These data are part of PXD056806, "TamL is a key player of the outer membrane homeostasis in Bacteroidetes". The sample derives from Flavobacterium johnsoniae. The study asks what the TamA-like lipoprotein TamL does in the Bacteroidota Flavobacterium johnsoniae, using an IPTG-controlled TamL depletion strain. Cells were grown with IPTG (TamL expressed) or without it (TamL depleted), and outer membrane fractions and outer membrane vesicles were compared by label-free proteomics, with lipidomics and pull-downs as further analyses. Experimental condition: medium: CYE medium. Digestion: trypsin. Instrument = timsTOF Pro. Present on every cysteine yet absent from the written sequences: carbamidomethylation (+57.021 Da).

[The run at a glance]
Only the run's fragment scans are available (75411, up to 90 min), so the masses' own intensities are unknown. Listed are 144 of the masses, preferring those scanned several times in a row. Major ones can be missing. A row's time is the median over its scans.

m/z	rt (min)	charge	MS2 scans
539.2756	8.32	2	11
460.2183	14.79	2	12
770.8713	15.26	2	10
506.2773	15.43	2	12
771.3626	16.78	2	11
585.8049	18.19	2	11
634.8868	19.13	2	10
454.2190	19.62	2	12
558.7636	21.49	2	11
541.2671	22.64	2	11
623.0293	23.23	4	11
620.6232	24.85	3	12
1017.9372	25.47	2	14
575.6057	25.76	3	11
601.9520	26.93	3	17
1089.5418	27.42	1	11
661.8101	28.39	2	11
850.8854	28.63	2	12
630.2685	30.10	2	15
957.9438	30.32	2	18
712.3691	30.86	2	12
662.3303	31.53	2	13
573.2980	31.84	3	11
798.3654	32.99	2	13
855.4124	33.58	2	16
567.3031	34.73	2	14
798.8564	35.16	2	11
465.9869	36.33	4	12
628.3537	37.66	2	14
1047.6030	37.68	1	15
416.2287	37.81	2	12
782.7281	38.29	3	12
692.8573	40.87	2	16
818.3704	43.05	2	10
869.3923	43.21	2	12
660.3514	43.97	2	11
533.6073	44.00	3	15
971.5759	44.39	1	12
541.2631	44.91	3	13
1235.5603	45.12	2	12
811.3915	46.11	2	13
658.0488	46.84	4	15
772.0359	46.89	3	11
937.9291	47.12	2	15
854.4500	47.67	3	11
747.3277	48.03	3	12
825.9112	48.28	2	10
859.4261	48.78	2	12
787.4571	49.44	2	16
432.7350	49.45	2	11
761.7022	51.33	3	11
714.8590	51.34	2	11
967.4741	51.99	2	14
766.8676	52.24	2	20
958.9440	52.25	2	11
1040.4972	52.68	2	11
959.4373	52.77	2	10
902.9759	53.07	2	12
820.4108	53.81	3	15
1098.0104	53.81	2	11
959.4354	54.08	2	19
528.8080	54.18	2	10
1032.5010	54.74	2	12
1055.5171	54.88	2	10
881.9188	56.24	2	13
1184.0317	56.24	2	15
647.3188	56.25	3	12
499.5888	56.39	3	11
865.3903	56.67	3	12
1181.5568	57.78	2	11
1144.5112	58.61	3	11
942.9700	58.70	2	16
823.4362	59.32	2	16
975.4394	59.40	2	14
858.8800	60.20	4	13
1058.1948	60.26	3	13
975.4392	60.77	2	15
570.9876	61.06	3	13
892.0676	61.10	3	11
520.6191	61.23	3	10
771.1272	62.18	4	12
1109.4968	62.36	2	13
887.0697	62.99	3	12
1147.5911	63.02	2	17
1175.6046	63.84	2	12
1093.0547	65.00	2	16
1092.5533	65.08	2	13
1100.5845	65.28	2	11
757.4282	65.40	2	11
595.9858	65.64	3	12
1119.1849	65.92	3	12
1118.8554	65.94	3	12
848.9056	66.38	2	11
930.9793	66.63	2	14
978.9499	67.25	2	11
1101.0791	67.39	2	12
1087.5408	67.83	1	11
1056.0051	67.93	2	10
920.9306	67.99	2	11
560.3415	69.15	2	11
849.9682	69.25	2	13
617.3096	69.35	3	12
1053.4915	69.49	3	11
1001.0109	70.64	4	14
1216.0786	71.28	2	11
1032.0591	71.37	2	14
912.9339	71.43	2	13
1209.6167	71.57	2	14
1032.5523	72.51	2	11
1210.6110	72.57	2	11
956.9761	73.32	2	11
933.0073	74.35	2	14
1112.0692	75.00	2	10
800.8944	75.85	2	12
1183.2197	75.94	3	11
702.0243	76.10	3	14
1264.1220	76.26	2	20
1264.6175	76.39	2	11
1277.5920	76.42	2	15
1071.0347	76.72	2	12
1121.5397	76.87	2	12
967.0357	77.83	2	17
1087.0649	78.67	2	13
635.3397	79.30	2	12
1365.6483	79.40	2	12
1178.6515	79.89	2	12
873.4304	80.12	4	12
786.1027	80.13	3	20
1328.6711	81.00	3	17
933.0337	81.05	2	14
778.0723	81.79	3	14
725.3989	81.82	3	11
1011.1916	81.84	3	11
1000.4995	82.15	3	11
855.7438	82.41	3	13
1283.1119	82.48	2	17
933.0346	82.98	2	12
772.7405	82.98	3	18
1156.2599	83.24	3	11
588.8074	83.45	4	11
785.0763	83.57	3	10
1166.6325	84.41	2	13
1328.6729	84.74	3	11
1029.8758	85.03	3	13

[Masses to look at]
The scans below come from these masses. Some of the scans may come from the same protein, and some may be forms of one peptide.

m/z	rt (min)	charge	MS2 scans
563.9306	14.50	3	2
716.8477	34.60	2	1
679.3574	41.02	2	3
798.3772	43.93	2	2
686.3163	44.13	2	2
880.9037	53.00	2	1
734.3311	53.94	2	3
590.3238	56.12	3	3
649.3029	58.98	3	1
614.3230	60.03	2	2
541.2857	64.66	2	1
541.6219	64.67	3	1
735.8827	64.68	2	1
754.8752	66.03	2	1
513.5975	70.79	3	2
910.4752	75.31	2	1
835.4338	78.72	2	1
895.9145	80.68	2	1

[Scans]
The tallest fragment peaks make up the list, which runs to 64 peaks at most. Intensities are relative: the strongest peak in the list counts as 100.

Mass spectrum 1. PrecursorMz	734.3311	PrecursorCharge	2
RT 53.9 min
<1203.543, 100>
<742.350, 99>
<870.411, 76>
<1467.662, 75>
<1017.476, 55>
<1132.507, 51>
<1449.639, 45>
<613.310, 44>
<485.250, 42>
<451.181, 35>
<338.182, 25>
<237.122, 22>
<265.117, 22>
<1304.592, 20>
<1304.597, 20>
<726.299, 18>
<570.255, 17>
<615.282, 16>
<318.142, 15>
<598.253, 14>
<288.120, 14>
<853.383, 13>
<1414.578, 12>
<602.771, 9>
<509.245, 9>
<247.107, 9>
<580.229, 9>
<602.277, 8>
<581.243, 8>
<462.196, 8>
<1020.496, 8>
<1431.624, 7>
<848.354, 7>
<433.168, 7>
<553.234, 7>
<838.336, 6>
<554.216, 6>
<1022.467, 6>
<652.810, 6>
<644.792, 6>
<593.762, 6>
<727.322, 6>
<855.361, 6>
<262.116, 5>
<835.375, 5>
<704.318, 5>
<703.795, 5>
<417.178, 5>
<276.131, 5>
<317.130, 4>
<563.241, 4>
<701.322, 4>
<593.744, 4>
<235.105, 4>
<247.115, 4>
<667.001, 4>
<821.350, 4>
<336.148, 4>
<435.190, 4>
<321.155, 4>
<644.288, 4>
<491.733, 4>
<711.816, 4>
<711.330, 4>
Explained peaks: 338.182 is y2, 485.250 is y3, 613.310 is y4, 742.350 is y5, 870.411 is y6, 1017.476 is y7, 509.245 is y7²⁺, 1132.507 is y8, 1203.543 is y9, 602.277 is y9²⁺, 1304.592 is y10, 652.810 is y10²⁺, 265.117 is b2, 451.181 is b4, 598.253 is b5, 726.299 is b6, 855.361 is b7, 321.155 is y2-NH3, 853.383 is y6-NH3, 593.762 is y9-NH3²⁺, 644.288 is y10-NH3²⁺, 247.107 is b2-H2O, 318.142 is b3-H2O, 433.168 is b4-H2O, 838.336 is b7-NH3, 237.122 is a2, 570.255 is a5, 1467.662 is prec, 288.120 is int TAD, 435.190 is int TADF, 462.196 is int ADFQ, 644.792 is y10-NH3²⁺ iso1
Peptide call: YTADFQEQFYR, near certain, 99%
From: Kdo domain containing protein (SAMN05444388_105263, A0A1M5P7I4)

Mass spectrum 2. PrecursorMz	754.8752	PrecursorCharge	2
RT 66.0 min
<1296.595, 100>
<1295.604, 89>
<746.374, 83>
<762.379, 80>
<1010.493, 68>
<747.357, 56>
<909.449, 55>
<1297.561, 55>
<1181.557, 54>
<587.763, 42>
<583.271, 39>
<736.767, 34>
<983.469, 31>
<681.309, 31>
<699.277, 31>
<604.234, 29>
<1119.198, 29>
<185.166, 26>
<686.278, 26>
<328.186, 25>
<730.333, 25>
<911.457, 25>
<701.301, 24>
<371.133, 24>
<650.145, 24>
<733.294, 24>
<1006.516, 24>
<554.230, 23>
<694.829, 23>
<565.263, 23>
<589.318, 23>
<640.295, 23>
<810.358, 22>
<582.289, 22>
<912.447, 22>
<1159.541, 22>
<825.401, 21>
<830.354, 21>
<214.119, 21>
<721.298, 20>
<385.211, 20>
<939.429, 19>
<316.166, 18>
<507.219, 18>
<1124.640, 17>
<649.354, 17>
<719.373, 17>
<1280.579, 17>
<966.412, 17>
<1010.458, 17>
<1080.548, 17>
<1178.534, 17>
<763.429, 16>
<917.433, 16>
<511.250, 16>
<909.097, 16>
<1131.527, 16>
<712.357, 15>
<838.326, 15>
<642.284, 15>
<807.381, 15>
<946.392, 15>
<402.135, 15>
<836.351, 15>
Explained peaks: 762.379 is y6, 909.449 is y7, 1010.493 is y8, 1181.557 is y10, 1296.595 is y11, 328.186 is b3, 385.211 is b4, 747.357 is b7, 316.166 is y2-NH3, 640.295 is y11-NH3²⁺, 582.289 is b6-H2O, 583.271 is b6-NH3, 730.333 is b7-NH3, 1159.541 is b11-NH3, 185.166 is a2, 719.373 is a7
Peptide call: LVDGNTFSDNLWK, near certain, 99%
From: DUF6298 domain-containing protein (Fjoh_4090, A5FCG5)

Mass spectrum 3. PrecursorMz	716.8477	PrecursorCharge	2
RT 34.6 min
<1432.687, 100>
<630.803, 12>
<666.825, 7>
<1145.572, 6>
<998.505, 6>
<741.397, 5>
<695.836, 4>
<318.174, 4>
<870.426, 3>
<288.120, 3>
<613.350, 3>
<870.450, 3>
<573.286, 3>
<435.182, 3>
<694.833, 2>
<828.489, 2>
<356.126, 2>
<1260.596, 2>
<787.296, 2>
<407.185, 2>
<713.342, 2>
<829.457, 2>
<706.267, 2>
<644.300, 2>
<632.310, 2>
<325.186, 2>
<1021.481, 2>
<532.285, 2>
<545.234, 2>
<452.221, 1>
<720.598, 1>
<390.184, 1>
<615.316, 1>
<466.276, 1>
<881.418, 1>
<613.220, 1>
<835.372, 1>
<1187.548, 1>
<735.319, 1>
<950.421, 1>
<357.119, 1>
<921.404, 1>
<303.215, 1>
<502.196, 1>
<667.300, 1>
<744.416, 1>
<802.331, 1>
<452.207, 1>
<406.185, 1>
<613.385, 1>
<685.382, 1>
Explained peaks: 303.215 is y2, 466.276 is y3, 613.350 is y4, 741.397 is y5, 870.450 is y6, 998.505 is y7, 1145.572 is y8, 573.286 is y8²⁺, 1260.596 is y9, 630.803 is y9²⁺, 288.120 is b3, 435.182 is b4, 545.234 is b5-H2O, 802.331 is b7-H2O, 1432.687 is prec
Peptide call: TADFQEQFYRK, near certain, 99%
From: Kdo domain containing protein (SAMN05444388_105263, A0A1M5P7I4)

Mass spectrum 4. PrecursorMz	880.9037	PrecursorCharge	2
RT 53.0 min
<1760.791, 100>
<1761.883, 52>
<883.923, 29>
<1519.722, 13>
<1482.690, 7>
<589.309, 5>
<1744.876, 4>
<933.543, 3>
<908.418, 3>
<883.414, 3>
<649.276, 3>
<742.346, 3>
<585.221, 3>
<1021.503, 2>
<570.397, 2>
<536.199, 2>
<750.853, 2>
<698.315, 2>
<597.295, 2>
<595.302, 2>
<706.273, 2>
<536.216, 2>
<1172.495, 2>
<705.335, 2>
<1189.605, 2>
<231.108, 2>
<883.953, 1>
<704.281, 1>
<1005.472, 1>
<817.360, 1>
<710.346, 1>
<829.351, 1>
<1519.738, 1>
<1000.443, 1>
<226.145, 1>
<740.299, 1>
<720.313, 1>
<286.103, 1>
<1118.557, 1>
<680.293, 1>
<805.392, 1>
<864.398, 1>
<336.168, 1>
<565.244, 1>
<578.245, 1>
Explained peaks: 589.309 is y5, 908.418 is y8, 1021.503 is y9, 698.315 is y13²⁺, 1482.690 is y14, 740.299 is b7, 1000.443 is b9, 1172.495 is b11, 536.216 is b5-H2O, 1760.791 is prec
Peptide call: MFSSTGELFGN[Deamidated]GDRNK, likely, 70%
From: Kdo domain containing protein (SAMN05444388_105263, A0A1M5P7I4), if the peptide is right

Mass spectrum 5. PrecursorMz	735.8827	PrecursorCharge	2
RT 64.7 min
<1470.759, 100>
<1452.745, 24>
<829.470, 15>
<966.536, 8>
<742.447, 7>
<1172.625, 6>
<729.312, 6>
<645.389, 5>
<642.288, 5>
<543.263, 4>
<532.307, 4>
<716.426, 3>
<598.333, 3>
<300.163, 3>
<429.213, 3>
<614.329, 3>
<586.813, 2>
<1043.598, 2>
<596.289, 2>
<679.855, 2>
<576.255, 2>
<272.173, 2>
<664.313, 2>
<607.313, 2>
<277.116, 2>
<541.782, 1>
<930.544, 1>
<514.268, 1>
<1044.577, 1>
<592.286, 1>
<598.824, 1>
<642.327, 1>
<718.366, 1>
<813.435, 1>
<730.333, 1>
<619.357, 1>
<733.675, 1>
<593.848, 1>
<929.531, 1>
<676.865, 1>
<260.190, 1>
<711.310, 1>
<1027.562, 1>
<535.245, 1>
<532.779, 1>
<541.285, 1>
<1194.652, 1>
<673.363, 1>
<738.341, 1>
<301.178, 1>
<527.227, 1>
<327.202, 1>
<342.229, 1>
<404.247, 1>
Explained peaks: 645.389 is y6, 742.447 is y7, 829.470 is y8, 966.536 is y9, 541.285 is y10²⁺, 1194.652 is y11, 277.116 is b2, 642.288 is b5, 729.312 is b6, 532.779 is y10-NH3²⁺, 711.310 is b6-H2O, 1470.759 is prec, 541.782 is y10²⁺ iso1
Peptide call: EFLDHSPGNTLIK, near certain, 99%
From: Kdo domain containing protein (SAMN05444388_105263, A0A1M5P7I4)

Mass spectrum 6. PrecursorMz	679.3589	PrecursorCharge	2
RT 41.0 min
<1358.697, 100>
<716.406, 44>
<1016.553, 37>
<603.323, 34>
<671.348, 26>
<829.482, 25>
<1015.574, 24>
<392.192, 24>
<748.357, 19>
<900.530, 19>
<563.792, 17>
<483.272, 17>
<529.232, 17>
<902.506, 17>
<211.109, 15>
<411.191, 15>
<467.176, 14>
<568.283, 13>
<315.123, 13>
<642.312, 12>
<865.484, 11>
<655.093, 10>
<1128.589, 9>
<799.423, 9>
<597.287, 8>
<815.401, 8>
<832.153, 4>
Explained peaks: 603.323 is y5, 716.406 is y6, 829.482 is y7, 900.530 is y8, 529.232 is b5, 642.312 is b6, 563.792 is y10-NH3²⁺
Peptide call: DVQDAILNDAKR, very likely, 90%
From: DUF6298 domain-containing protein (Fjoh_4090, A5FCG5)

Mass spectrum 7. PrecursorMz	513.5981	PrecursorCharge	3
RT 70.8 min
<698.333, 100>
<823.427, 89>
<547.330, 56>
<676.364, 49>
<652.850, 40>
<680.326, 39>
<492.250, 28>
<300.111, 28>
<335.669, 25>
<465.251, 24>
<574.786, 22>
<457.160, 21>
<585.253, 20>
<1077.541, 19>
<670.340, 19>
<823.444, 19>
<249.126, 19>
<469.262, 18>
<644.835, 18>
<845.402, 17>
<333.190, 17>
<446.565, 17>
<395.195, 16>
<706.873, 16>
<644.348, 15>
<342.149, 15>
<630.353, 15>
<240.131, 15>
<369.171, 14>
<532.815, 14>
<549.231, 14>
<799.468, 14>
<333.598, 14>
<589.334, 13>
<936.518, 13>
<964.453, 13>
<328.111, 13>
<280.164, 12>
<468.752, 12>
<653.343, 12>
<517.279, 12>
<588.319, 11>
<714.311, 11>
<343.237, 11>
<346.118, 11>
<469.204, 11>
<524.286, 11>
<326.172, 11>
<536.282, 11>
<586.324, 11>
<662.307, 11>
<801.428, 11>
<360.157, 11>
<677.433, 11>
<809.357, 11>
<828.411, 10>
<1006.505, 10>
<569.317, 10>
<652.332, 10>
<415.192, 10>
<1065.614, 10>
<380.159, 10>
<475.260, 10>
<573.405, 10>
Explained peaks: 333.190 is y2, 547.330 is y4, 676.364 is y5, 823.427 is y6, 936.518 is y7, 532.815 is y8²⁺, 346.118 is b3, 588.319 is y9-H2O²⁺, 652.850 is y10-H2O²⁺, 653.343 is y10-NH3²⁺, 328.111 is b3-H2O, 457.160 is b4-H2O, 585.253 is b5-H2O, 698.333 is b6-H2O, 845.402 is b7-H2O
Peptide call: ESEEKIFETLWK, near certain, 99%
From: Kdo domain containing protein (SAMN05444388_105263, A0A1M5P7I4)

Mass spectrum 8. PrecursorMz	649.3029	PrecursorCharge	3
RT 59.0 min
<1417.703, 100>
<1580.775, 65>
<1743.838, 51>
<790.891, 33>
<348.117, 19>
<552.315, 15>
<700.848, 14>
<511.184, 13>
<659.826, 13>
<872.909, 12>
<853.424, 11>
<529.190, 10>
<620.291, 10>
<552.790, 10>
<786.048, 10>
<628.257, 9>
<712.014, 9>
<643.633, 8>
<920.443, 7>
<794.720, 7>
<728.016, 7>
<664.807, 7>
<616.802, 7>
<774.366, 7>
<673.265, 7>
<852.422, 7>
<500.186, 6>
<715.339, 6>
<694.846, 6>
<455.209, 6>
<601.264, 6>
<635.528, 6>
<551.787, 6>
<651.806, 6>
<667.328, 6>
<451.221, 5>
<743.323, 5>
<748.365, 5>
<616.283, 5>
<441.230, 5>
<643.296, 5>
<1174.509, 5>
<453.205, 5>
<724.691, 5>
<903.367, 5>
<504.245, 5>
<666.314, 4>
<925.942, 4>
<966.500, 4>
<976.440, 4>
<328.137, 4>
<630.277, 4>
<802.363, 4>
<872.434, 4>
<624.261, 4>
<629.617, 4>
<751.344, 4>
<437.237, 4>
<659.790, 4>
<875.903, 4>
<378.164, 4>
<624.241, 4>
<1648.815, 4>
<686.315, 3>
Explained peaks: 552.315 is y4, 852.422 is y7, 551.787 is y9²⁺, 659.826 is y11²⁺, 1417.703 is y12, 1580.775 is y13, 790.891 is y13²⁺, 1743.838 is y14, 529.190 is b4, 628.257 is b5, 700.848 is y12-NH3²⁺, 348.117 is b3-H2O, 511.184 is b4-H2O, 643.296 is prec-H2O³⁺, 643.633 is prec-NH3³⁺
Peptide call: DSYYVSEHLNADLTYR, near certain, 99%
From: Kdo domain containing protein (SAMN05444388_105263, A0A1M5P7I4)

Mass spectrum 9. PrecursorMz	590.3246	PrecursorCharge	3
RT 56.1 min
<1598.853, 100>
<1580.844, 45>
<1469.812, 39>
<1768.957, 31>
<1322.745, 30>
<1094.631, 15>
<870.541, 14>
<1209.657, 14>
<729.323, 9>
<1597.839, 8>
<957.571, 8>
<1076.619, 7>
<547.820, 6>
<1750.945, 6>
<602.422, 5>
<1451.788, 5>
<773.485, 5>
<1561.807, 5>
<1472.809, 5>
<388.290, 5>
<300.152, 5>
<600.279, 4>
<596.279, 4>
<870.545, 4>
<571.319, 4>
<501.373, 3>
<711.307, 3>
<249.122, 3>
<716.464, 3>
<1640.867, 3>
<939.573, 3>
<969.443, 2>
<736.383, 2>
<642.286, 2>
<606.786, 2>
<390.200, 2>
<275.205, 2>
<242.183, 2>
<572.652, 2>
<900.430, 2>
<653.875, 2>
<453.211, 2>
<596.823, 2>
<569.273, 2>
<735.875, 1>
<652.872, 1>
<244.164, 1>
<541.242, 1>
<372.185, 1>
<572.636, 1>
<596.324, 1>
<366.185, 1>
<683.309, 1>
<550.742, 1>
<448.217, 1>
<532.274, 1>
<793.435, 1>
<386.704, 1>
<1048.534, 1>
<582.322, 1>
Explained peaks: 275.205 is y2, 388.290 is y3, 501.373 is y4, 602.422 is y5, 716.464 is y6, 773.485 is y7, 870.541 is y8, 957.571 is y9, 1094.631 is y10, 547.820 is y10²⁺, 1209.657 is y11, 1322.745 is y12, 1469.812 is y13, 1598.853 is y14, 571.319 is y15³⁺, 300.152 is b3, 939.573 is y9-H2O, 1076.619 is y10-H2O, 596.324 is y11-H2O²⁺, 596.823 is y11-NH3²⁺, 652.872 is y12-H2O²⁺, 1451.788 is y13-H2O, 1580.844 is y14-H2O, 1768.957 is prec, 390.200 is int IEF, 453.211 is int LDHS
Peptide call: GIEFLDHSPGNTLIKK, near certain, 99%
From: Kdo domain containing protein (SAMN05444388_105263, A0A1M5P7I4)

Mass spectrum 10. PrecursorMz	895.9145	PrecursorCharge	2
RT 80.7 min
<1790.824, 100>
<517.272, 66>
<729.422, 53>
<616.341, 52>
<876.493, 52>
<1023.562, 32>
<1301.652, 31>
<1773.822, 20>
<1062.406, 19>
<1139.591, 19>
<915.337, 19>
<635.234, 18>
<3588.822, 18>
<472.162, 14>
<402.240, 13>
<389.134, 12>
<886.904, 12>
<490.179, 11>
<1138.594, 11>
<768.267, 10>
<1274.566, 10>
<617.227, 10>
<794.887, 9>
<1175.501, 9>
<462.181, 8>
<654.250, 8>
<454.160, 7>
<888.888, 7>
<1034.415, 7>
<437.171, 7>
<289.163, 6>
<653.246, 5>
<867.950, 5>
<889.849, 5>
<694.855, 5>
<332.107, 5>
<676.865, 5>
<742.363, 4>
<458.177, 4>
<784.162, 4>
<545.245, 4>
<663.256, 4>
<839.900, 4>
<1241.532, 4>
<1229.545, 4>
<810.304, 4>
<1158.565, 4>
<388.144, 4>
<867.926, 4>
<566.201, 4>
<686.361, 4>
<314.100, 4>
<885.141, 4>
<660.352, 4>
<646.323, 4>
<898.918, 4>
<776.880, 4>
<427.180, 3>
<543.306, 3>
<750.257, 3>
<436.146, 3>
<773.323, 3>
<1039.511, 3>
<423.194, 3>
Explained peaks: 289.163 is y2, 402.240 is y3, 517.272 is y4, 616.341 is y5, 729.422 is y6, 876.493 is y7, 1023.562 is y8, 1138.594 is y9, 1301.652 is y10, 794.887 is y13²⁺, 332.107 is b3, 389.134 is b4, 490.179 is b5, 653.246 is b6, 768.267 is b7, 915.337 is b8, 1062.406 is b9, 1175.501 is b10, 1274.566 is b11, 314.100 is b3-H2O, 472.162 is b5-H2O, 635.234 is b6-H2O, 750.257 is b7-H2O, 462.181 is a5, 1034.415 is a9, 886.904 is prec-H2O²⁺, 1790.824 is prec
Peptide call: N[Deamidated]SEGTYDFFLVDLNR, near certain, 99%
From: Kdo domain containing protein (SAMN05444388_105263, A0A1M5P7I4)

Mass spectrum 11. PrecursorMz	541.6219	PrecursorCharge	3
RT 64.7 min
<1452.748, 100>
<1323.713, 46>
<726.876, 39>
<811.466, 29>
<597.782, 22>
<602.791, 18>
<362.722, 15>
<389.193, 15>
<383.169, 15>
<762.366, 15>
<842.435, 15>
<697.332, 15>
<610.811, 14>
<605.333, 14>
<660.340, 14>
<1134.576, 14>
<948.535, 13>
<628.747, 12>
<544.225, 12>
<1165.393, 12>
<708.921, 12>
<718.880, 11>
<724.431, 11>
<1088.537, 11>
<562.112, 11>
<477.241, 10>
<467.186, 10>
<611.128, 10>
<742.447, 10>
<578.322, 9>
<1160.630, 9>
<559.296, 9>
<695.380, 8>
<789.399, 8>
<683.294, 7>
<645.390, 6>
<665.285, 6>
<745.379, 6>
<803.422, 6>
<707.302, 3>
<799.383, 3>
Explained peaks: no assignments
Peptide call: no peptide assigned

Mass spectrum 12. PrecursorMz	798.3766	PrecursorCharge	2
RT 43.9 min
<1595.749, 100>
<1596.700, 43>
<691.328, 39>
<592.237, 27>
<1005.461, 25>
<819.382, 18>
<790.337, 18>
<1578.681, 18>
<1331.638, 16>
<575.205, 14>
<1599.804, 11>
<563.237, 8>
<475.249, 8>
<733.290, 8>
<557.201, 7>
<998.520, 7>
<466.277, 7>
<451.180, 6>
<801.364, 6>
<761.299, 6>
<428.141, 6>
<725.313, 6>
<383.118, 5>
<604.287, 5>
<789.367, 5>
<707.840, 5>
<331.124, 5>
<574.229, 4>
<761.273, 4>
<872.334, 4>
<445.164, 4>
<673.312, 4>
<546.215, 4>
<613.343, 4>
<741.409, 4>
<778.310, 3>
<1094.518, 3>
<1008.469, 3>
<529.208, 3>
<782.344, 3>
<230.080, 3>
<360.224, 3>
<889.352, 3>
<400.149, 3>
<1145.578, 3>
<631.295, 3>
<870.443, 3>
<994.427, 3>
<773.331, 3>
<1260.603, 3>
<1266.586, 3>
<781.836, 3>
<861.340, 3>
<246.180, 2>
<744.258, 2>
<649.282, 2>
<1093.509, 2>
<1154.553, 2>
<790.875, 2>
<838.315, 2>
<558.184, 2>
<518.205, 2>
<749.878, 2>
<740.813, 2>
Relative to scan 1, this peptide measures about 128.09 Da heavier. The peaks in common include that scan's b4. Moved by the same mass: scan 1's y2 to 466.277 (y3 here), y3 to 613.343 (y4 here), y4 to 741.409 (y5 here), y5 to 870.443 (y6 here), y6 to 998.520 (y7 here).
Explained peaks: 466.277 is y3, 613.343 is y4, 741.409 is y5, 870.443 is y6, 998.520 is y7, 1145.578 is y8, 1260.603 is y9, 1331.638 is y10, 451.180 is b4, 725.313 is b11²⁺, 707.840 is y11-H2O²⁺, 838.315 is b7-NH3, 789.367 is prec-H2O²⁺, 1595.749 is prec
Peptide call: YTADFQEQFYRK, very likely, 90%
From: Kdo domain containing protein (SAMN05444388_105263, A0A1M5P7I4)

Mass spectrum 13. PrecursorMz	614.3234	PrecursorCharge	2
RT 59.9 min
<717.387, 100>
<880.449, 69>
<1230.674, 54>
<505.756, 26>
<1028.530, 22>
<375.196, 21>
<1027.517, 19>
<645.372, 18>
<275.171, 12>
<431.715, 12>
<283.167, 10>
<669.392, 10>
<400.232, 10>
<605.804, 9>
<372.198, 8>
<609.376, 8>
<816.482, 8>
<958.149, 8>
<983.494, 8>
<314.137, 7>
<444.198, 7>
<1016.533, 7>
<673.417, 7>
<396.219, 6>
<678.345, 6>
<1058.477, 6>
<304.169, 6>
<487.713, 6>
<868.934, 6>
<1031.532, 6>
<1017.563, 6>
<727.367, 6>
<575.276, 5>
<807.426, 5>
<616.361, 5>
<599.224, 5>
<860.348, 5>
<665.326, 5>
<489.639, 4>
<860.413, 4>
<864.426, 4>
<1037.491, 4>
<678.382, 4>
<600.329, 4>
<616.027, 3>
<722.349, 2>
Explained peaks: 375.196 is y3, 717.387 is y6, 880.449 is y7, 1027.517 is y8, 505.756 is y8-NH3²⁺, 722.349 is b6-H2O, 605.804 is prec-NH3²⁺
Peptide call: SLFYTQLEAR, very likely, 90%
From: DUF6298 domain-containing protein (Fjoh_4090, A5FCG5)

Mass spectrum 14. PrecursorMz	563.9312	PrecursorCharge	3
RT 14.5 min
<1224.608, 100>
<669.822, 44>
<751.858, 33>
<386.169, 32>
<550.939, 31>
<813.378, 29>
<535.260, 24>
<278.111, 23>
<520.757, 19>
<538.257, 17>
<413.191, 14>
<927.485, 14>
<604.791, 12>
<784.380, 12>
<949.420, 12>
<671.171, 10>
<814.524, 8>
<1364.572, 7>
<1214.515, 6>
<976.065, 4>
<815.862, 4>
Explained peaks: 813.378 is y6, 520.757 is y8²⁺, 1224.608 is y10, 669.822 is y11²⁺
Peptide call: STYNPSNLKDEEHR, very likely, 90%
From: DUF6298 domain-containing protein (Fjoh_4090, A5FCG5)

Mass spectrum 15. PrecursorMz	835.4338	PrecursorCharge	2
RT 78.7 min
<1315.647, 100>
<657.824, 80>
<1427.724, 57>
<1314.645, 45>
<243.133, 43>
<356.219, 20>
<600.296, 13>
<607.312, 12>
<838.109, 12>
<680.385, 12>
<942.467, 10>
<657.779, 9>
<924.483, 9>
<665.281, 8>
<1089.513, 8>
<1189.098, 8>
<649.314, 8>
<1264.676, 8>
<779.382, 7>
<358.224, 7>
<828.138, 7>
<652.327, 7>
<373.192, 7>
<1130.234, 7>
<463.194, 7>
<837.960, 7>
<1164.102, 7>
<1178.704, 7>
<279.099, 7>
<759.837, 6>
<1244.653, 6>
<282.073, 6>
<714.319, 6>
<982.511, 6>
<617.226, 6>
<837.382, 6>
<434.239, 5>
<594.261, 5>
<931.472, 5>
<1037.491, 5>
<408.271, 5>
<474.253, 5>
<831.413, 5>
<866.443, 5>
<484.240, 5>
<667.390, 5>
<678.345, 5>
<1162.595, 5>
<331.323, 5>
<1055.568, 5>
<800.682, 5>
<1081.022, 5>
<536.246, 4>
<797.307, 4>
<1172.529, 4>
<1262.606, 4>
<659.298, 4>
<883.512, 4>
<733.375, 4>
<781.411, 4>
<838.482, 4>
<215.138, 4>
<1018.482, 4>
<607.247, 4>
Explained peaks: 607.312 is y5, 678.345 is y6, 779.382 is y7, 942.467 is y8, 1089.513 is y9, 1314.645 is y11, 657.824 is y11²⁺, 1427.724 is y12, 243.133 is b2, 356.219 is b3, 600.296 is y10-H2O²⁺, 649.314 is y11-NH3²⁺, 215.138 is a2
Peptide call: IELPQFYTALSEMK, near certain, 99%
From: DUF6298 domain-containing protein (Fjoh_4090, A5FCG5)

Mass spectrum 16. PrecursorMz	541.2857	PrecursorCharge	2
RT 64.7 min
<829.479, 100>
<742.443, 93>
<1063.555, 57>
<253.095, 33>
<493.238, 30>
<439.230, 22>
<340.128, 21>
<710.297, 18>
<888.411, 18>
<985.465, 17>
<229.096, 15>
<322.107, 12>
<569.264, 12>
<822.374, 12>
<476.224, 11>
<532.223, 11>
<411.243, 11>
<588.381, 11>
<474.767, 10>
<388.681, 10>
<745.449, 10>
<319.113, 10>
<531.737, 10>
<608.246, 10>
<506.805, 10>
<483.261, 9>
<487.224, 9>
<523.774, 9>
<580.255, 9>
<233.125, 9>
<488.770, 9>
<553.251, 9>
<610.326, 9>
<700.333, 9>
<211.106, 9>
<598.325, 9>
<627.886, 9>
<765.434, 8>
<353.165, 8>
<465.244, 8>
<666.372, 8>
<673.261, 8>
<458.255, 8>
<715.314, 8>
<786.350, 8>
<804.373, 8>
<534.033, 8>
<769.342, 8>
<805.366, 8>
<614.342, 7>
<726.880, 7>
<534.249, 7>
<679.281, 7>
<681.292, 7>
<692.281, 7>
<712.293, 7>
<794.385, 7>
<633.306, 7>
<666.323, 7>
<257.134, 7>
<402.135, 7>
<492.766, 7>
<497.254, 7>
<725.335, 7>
Relative to scan 5, the neutral mass is about 389.19 Da lighter. Recurring here: that scan's y7 and y8. Shifted by that mass: scan 5's b5 to 253.095 (b2 here).
Explained peaks: 588.381 is y5, 742.443 is y7, 829.479 is y8, 253.095 is b2, 340.128 is b3, 608.246 is b6, 822.374 is b8, 474.767 is y9-H2O²⁺, 692.281 is b7-NH3, 804.373 is b8-H2O, 805.366 is b8-NH3, 580.255 is a6, 794.385 is a8, 483.261 is int PGNTL
Peptide call: DHSPGNTLIK, near certain, 98%
From: Kdo domain containing protein (SAMN05444388_105263, A0A1M5P7I4)

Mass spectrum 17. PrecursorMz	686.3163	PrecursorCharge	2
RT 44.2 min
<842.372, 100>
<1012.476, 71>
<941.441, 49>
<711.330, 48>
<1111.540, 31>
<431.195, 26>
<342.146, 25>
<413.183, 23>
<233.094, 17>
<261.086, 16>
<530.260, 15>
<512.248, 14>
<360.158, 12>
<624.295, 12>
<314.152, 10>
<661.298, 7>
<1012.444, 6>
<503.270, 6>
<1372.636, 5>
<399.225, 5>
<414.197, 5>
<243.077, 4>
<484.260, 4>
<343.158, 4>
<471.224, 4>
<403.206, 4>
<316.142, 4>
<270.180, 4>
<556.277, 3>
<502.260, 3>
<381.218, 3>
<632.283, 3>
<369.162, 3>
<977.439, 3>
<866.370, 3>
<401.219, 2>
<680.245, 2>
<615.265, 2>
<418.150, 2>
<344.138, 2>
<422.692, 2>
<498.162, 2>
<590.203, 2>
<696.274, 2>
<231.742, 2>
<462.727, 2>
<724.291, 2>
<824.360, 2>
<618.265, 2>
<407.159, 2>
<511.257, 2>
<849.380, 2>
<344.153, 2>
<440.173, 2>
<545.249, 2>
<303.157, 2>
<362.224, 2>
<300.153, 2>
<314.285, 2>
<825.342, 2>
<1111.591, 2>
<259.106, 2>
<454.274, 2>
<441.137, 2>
Explained peaks: 381.218 is y3, 624.295 is y5, 711.330 is y6, 842.372 is y7, 941.441 is y8, 471.224 is y8²⁺, 1012.476 is y9, 1111.540 is y10, 556.277 is y10²⁺, 261.086 is b2, 360.158 is b3, 431.195 is b4, 530.260 is b5, 661.298 is b6, 824.360 is y7-H2O, 825.342 is y7-NH3, 243.077 is b2-H2O, 342.146 is b3-H2O, 413.183 is b4-H2O, 512.248 is b5-H2O, 233.094 is a2, 270.180 is int VAV, 401.219 is int MVAV, 407.159 is int NEY
Peptide call: EMVAVMSNEYAK, near certain, 99%
From: Kdo domain containing protein (SAMN05444388_105263, A0A1M5P7I4)

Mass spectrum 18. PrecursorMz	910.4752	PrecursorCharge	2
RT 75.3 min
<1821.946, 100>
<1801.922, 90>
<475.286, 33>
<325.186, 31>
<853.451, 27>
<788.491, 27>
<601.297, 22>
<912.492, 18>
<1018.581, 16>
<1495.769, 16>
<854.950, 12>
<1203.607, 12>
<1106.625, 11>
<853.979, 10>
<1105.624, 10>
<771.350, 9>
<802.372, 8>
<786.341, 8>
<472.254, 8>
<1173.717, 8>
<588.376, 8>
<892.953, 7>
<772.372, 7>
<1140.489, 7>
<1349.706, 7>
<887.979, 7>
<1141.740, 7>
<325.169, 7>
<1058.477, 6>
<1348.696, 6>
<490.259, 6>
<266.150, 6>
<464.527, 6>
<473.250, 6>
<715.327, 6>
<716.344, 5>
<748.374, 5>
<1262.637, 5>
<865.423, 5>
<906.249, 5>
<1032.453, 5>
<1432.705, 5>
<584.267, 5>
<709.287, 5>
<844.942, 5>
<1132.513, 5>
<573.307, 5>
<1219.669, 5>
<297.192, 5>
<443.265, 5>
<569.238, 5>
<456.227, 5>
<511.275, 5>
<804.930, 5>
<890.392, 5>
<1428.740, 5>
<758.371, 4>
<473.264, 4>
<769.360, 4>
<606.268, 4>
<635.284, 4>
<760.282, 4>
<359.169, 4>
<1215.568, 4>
Explained peaks: 475.286 is y4, 588.376 is y5, 788.491 is y7, 1018.581 is y9, 1105.624 is y10, 1219.669 is y11, 1348.696 is y12, 1495.769 is y13, 748.374 is y13²⁺, 804.930 is y14²⁺, 853.451 is y15²⁺, 325.186 is b3, 472.254 is b4, 601.297 is b5, 715.327 is b6, 802.372 is b7, 1032.453 is b9, 844.942 is y15-NH3²⁺, 584.267 is b5-NH3, 1215.568 is b11-NH3, 297.192 is a3, 573.307 is a5, 1106.625 is y10 iso1, 1349.706 is y12 iso1
Peptide call: NPIFENSTESILNTIK, near certain, 99%
From: Kdo domain containing protein (SAMN05444388_105263, A0A1M5P7I4)

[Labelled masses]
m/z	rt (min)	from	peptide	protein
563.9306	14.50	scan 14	STYNPSNLKDEEHR	DUF6298 domain-containing protein (A5FCG5)
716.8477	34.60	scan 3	TADFQEQFYRK	Kdo domain containing protein (A0A1M5P7I4)
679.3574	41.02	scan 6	DVQDAILNDAKR	DUF6298 domain-containing protein (A5FCG5)
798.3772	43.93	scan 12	YTADFQEQFYRK	Kdo domain containing protein (A0A1M5P7I4)
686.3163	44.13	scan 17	EMVAVMSNEYAK	Kdo domain containing protein (A0A1M5P7I4)
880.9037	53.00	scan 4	MFSSTGELFGN[Deamidated]GDRNK (uncertain)	Kdo domain containing protein (A0A1M5P7I4), if the peptide is right
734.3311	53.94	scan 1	YTADFQEQFYR	Kdo domain containing protein (A0A1M5P7I4)
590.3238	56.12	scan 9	GIEFLDHSPGNTLIKK	Kdo domain containing protein (A0A1M5P7I4)
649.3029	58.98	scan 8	DSYYVSEHLNADLTYR	Kdo domain containing protein (A0A1M5P7I4)
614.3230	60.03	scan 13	SLFYTQLEAR	DUF6298 domain-containing protein (A5FCG5)
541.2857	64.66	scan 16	DHSPGNTLIK	Kdo domain containing protein (A0A1M5P7I4)
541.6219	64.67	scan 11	unassigned	-
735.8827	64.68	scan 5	EFLDHSPGNTLIK	Kdo domain containing protein (A0A1M5P7I4)
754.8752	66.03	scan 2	LVDGNTFSDNLWK	DUF6298 domain-containing protein (A5FCG5)
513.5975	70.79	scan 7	ESEEKIFETLWK	Kdo domain containing protein (A0A1M5P7I4)
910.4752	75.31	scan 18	NPIFENSTESILNTIK	Kdo domain containing protein (A0A1M5P7I4)
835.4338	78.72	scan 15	IELPQFYTALSEMK	DUF6298 domain-containing protein (A5FCG5)
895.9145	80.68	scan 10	N[Deamidated]SEGTYDFFLVDLNR	Kdo domain containing protein (A0A1M5P7I4)

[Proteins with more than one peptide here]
- Scans 1, 3, 5, 7, 8, 9, 10, 12, 16, 17 and 18: 11 peptides of Kdo domain containing protein (SAMN05444388_105263, A0A1M5P7I4). These scans cover residues 6-21, 106-121, 150-180, 204-215 and 220-243 of its 255 residues. Scan 4 may belong here too.
- Scans 2, 6, 13, 14 and 15: 5 peptides of DUF6298 domain-containing protein (Fjoh_4090, A5FCG5). These scans cover residues 301-314, 505-514, 863-874 and 965-991 of its 1061 residues.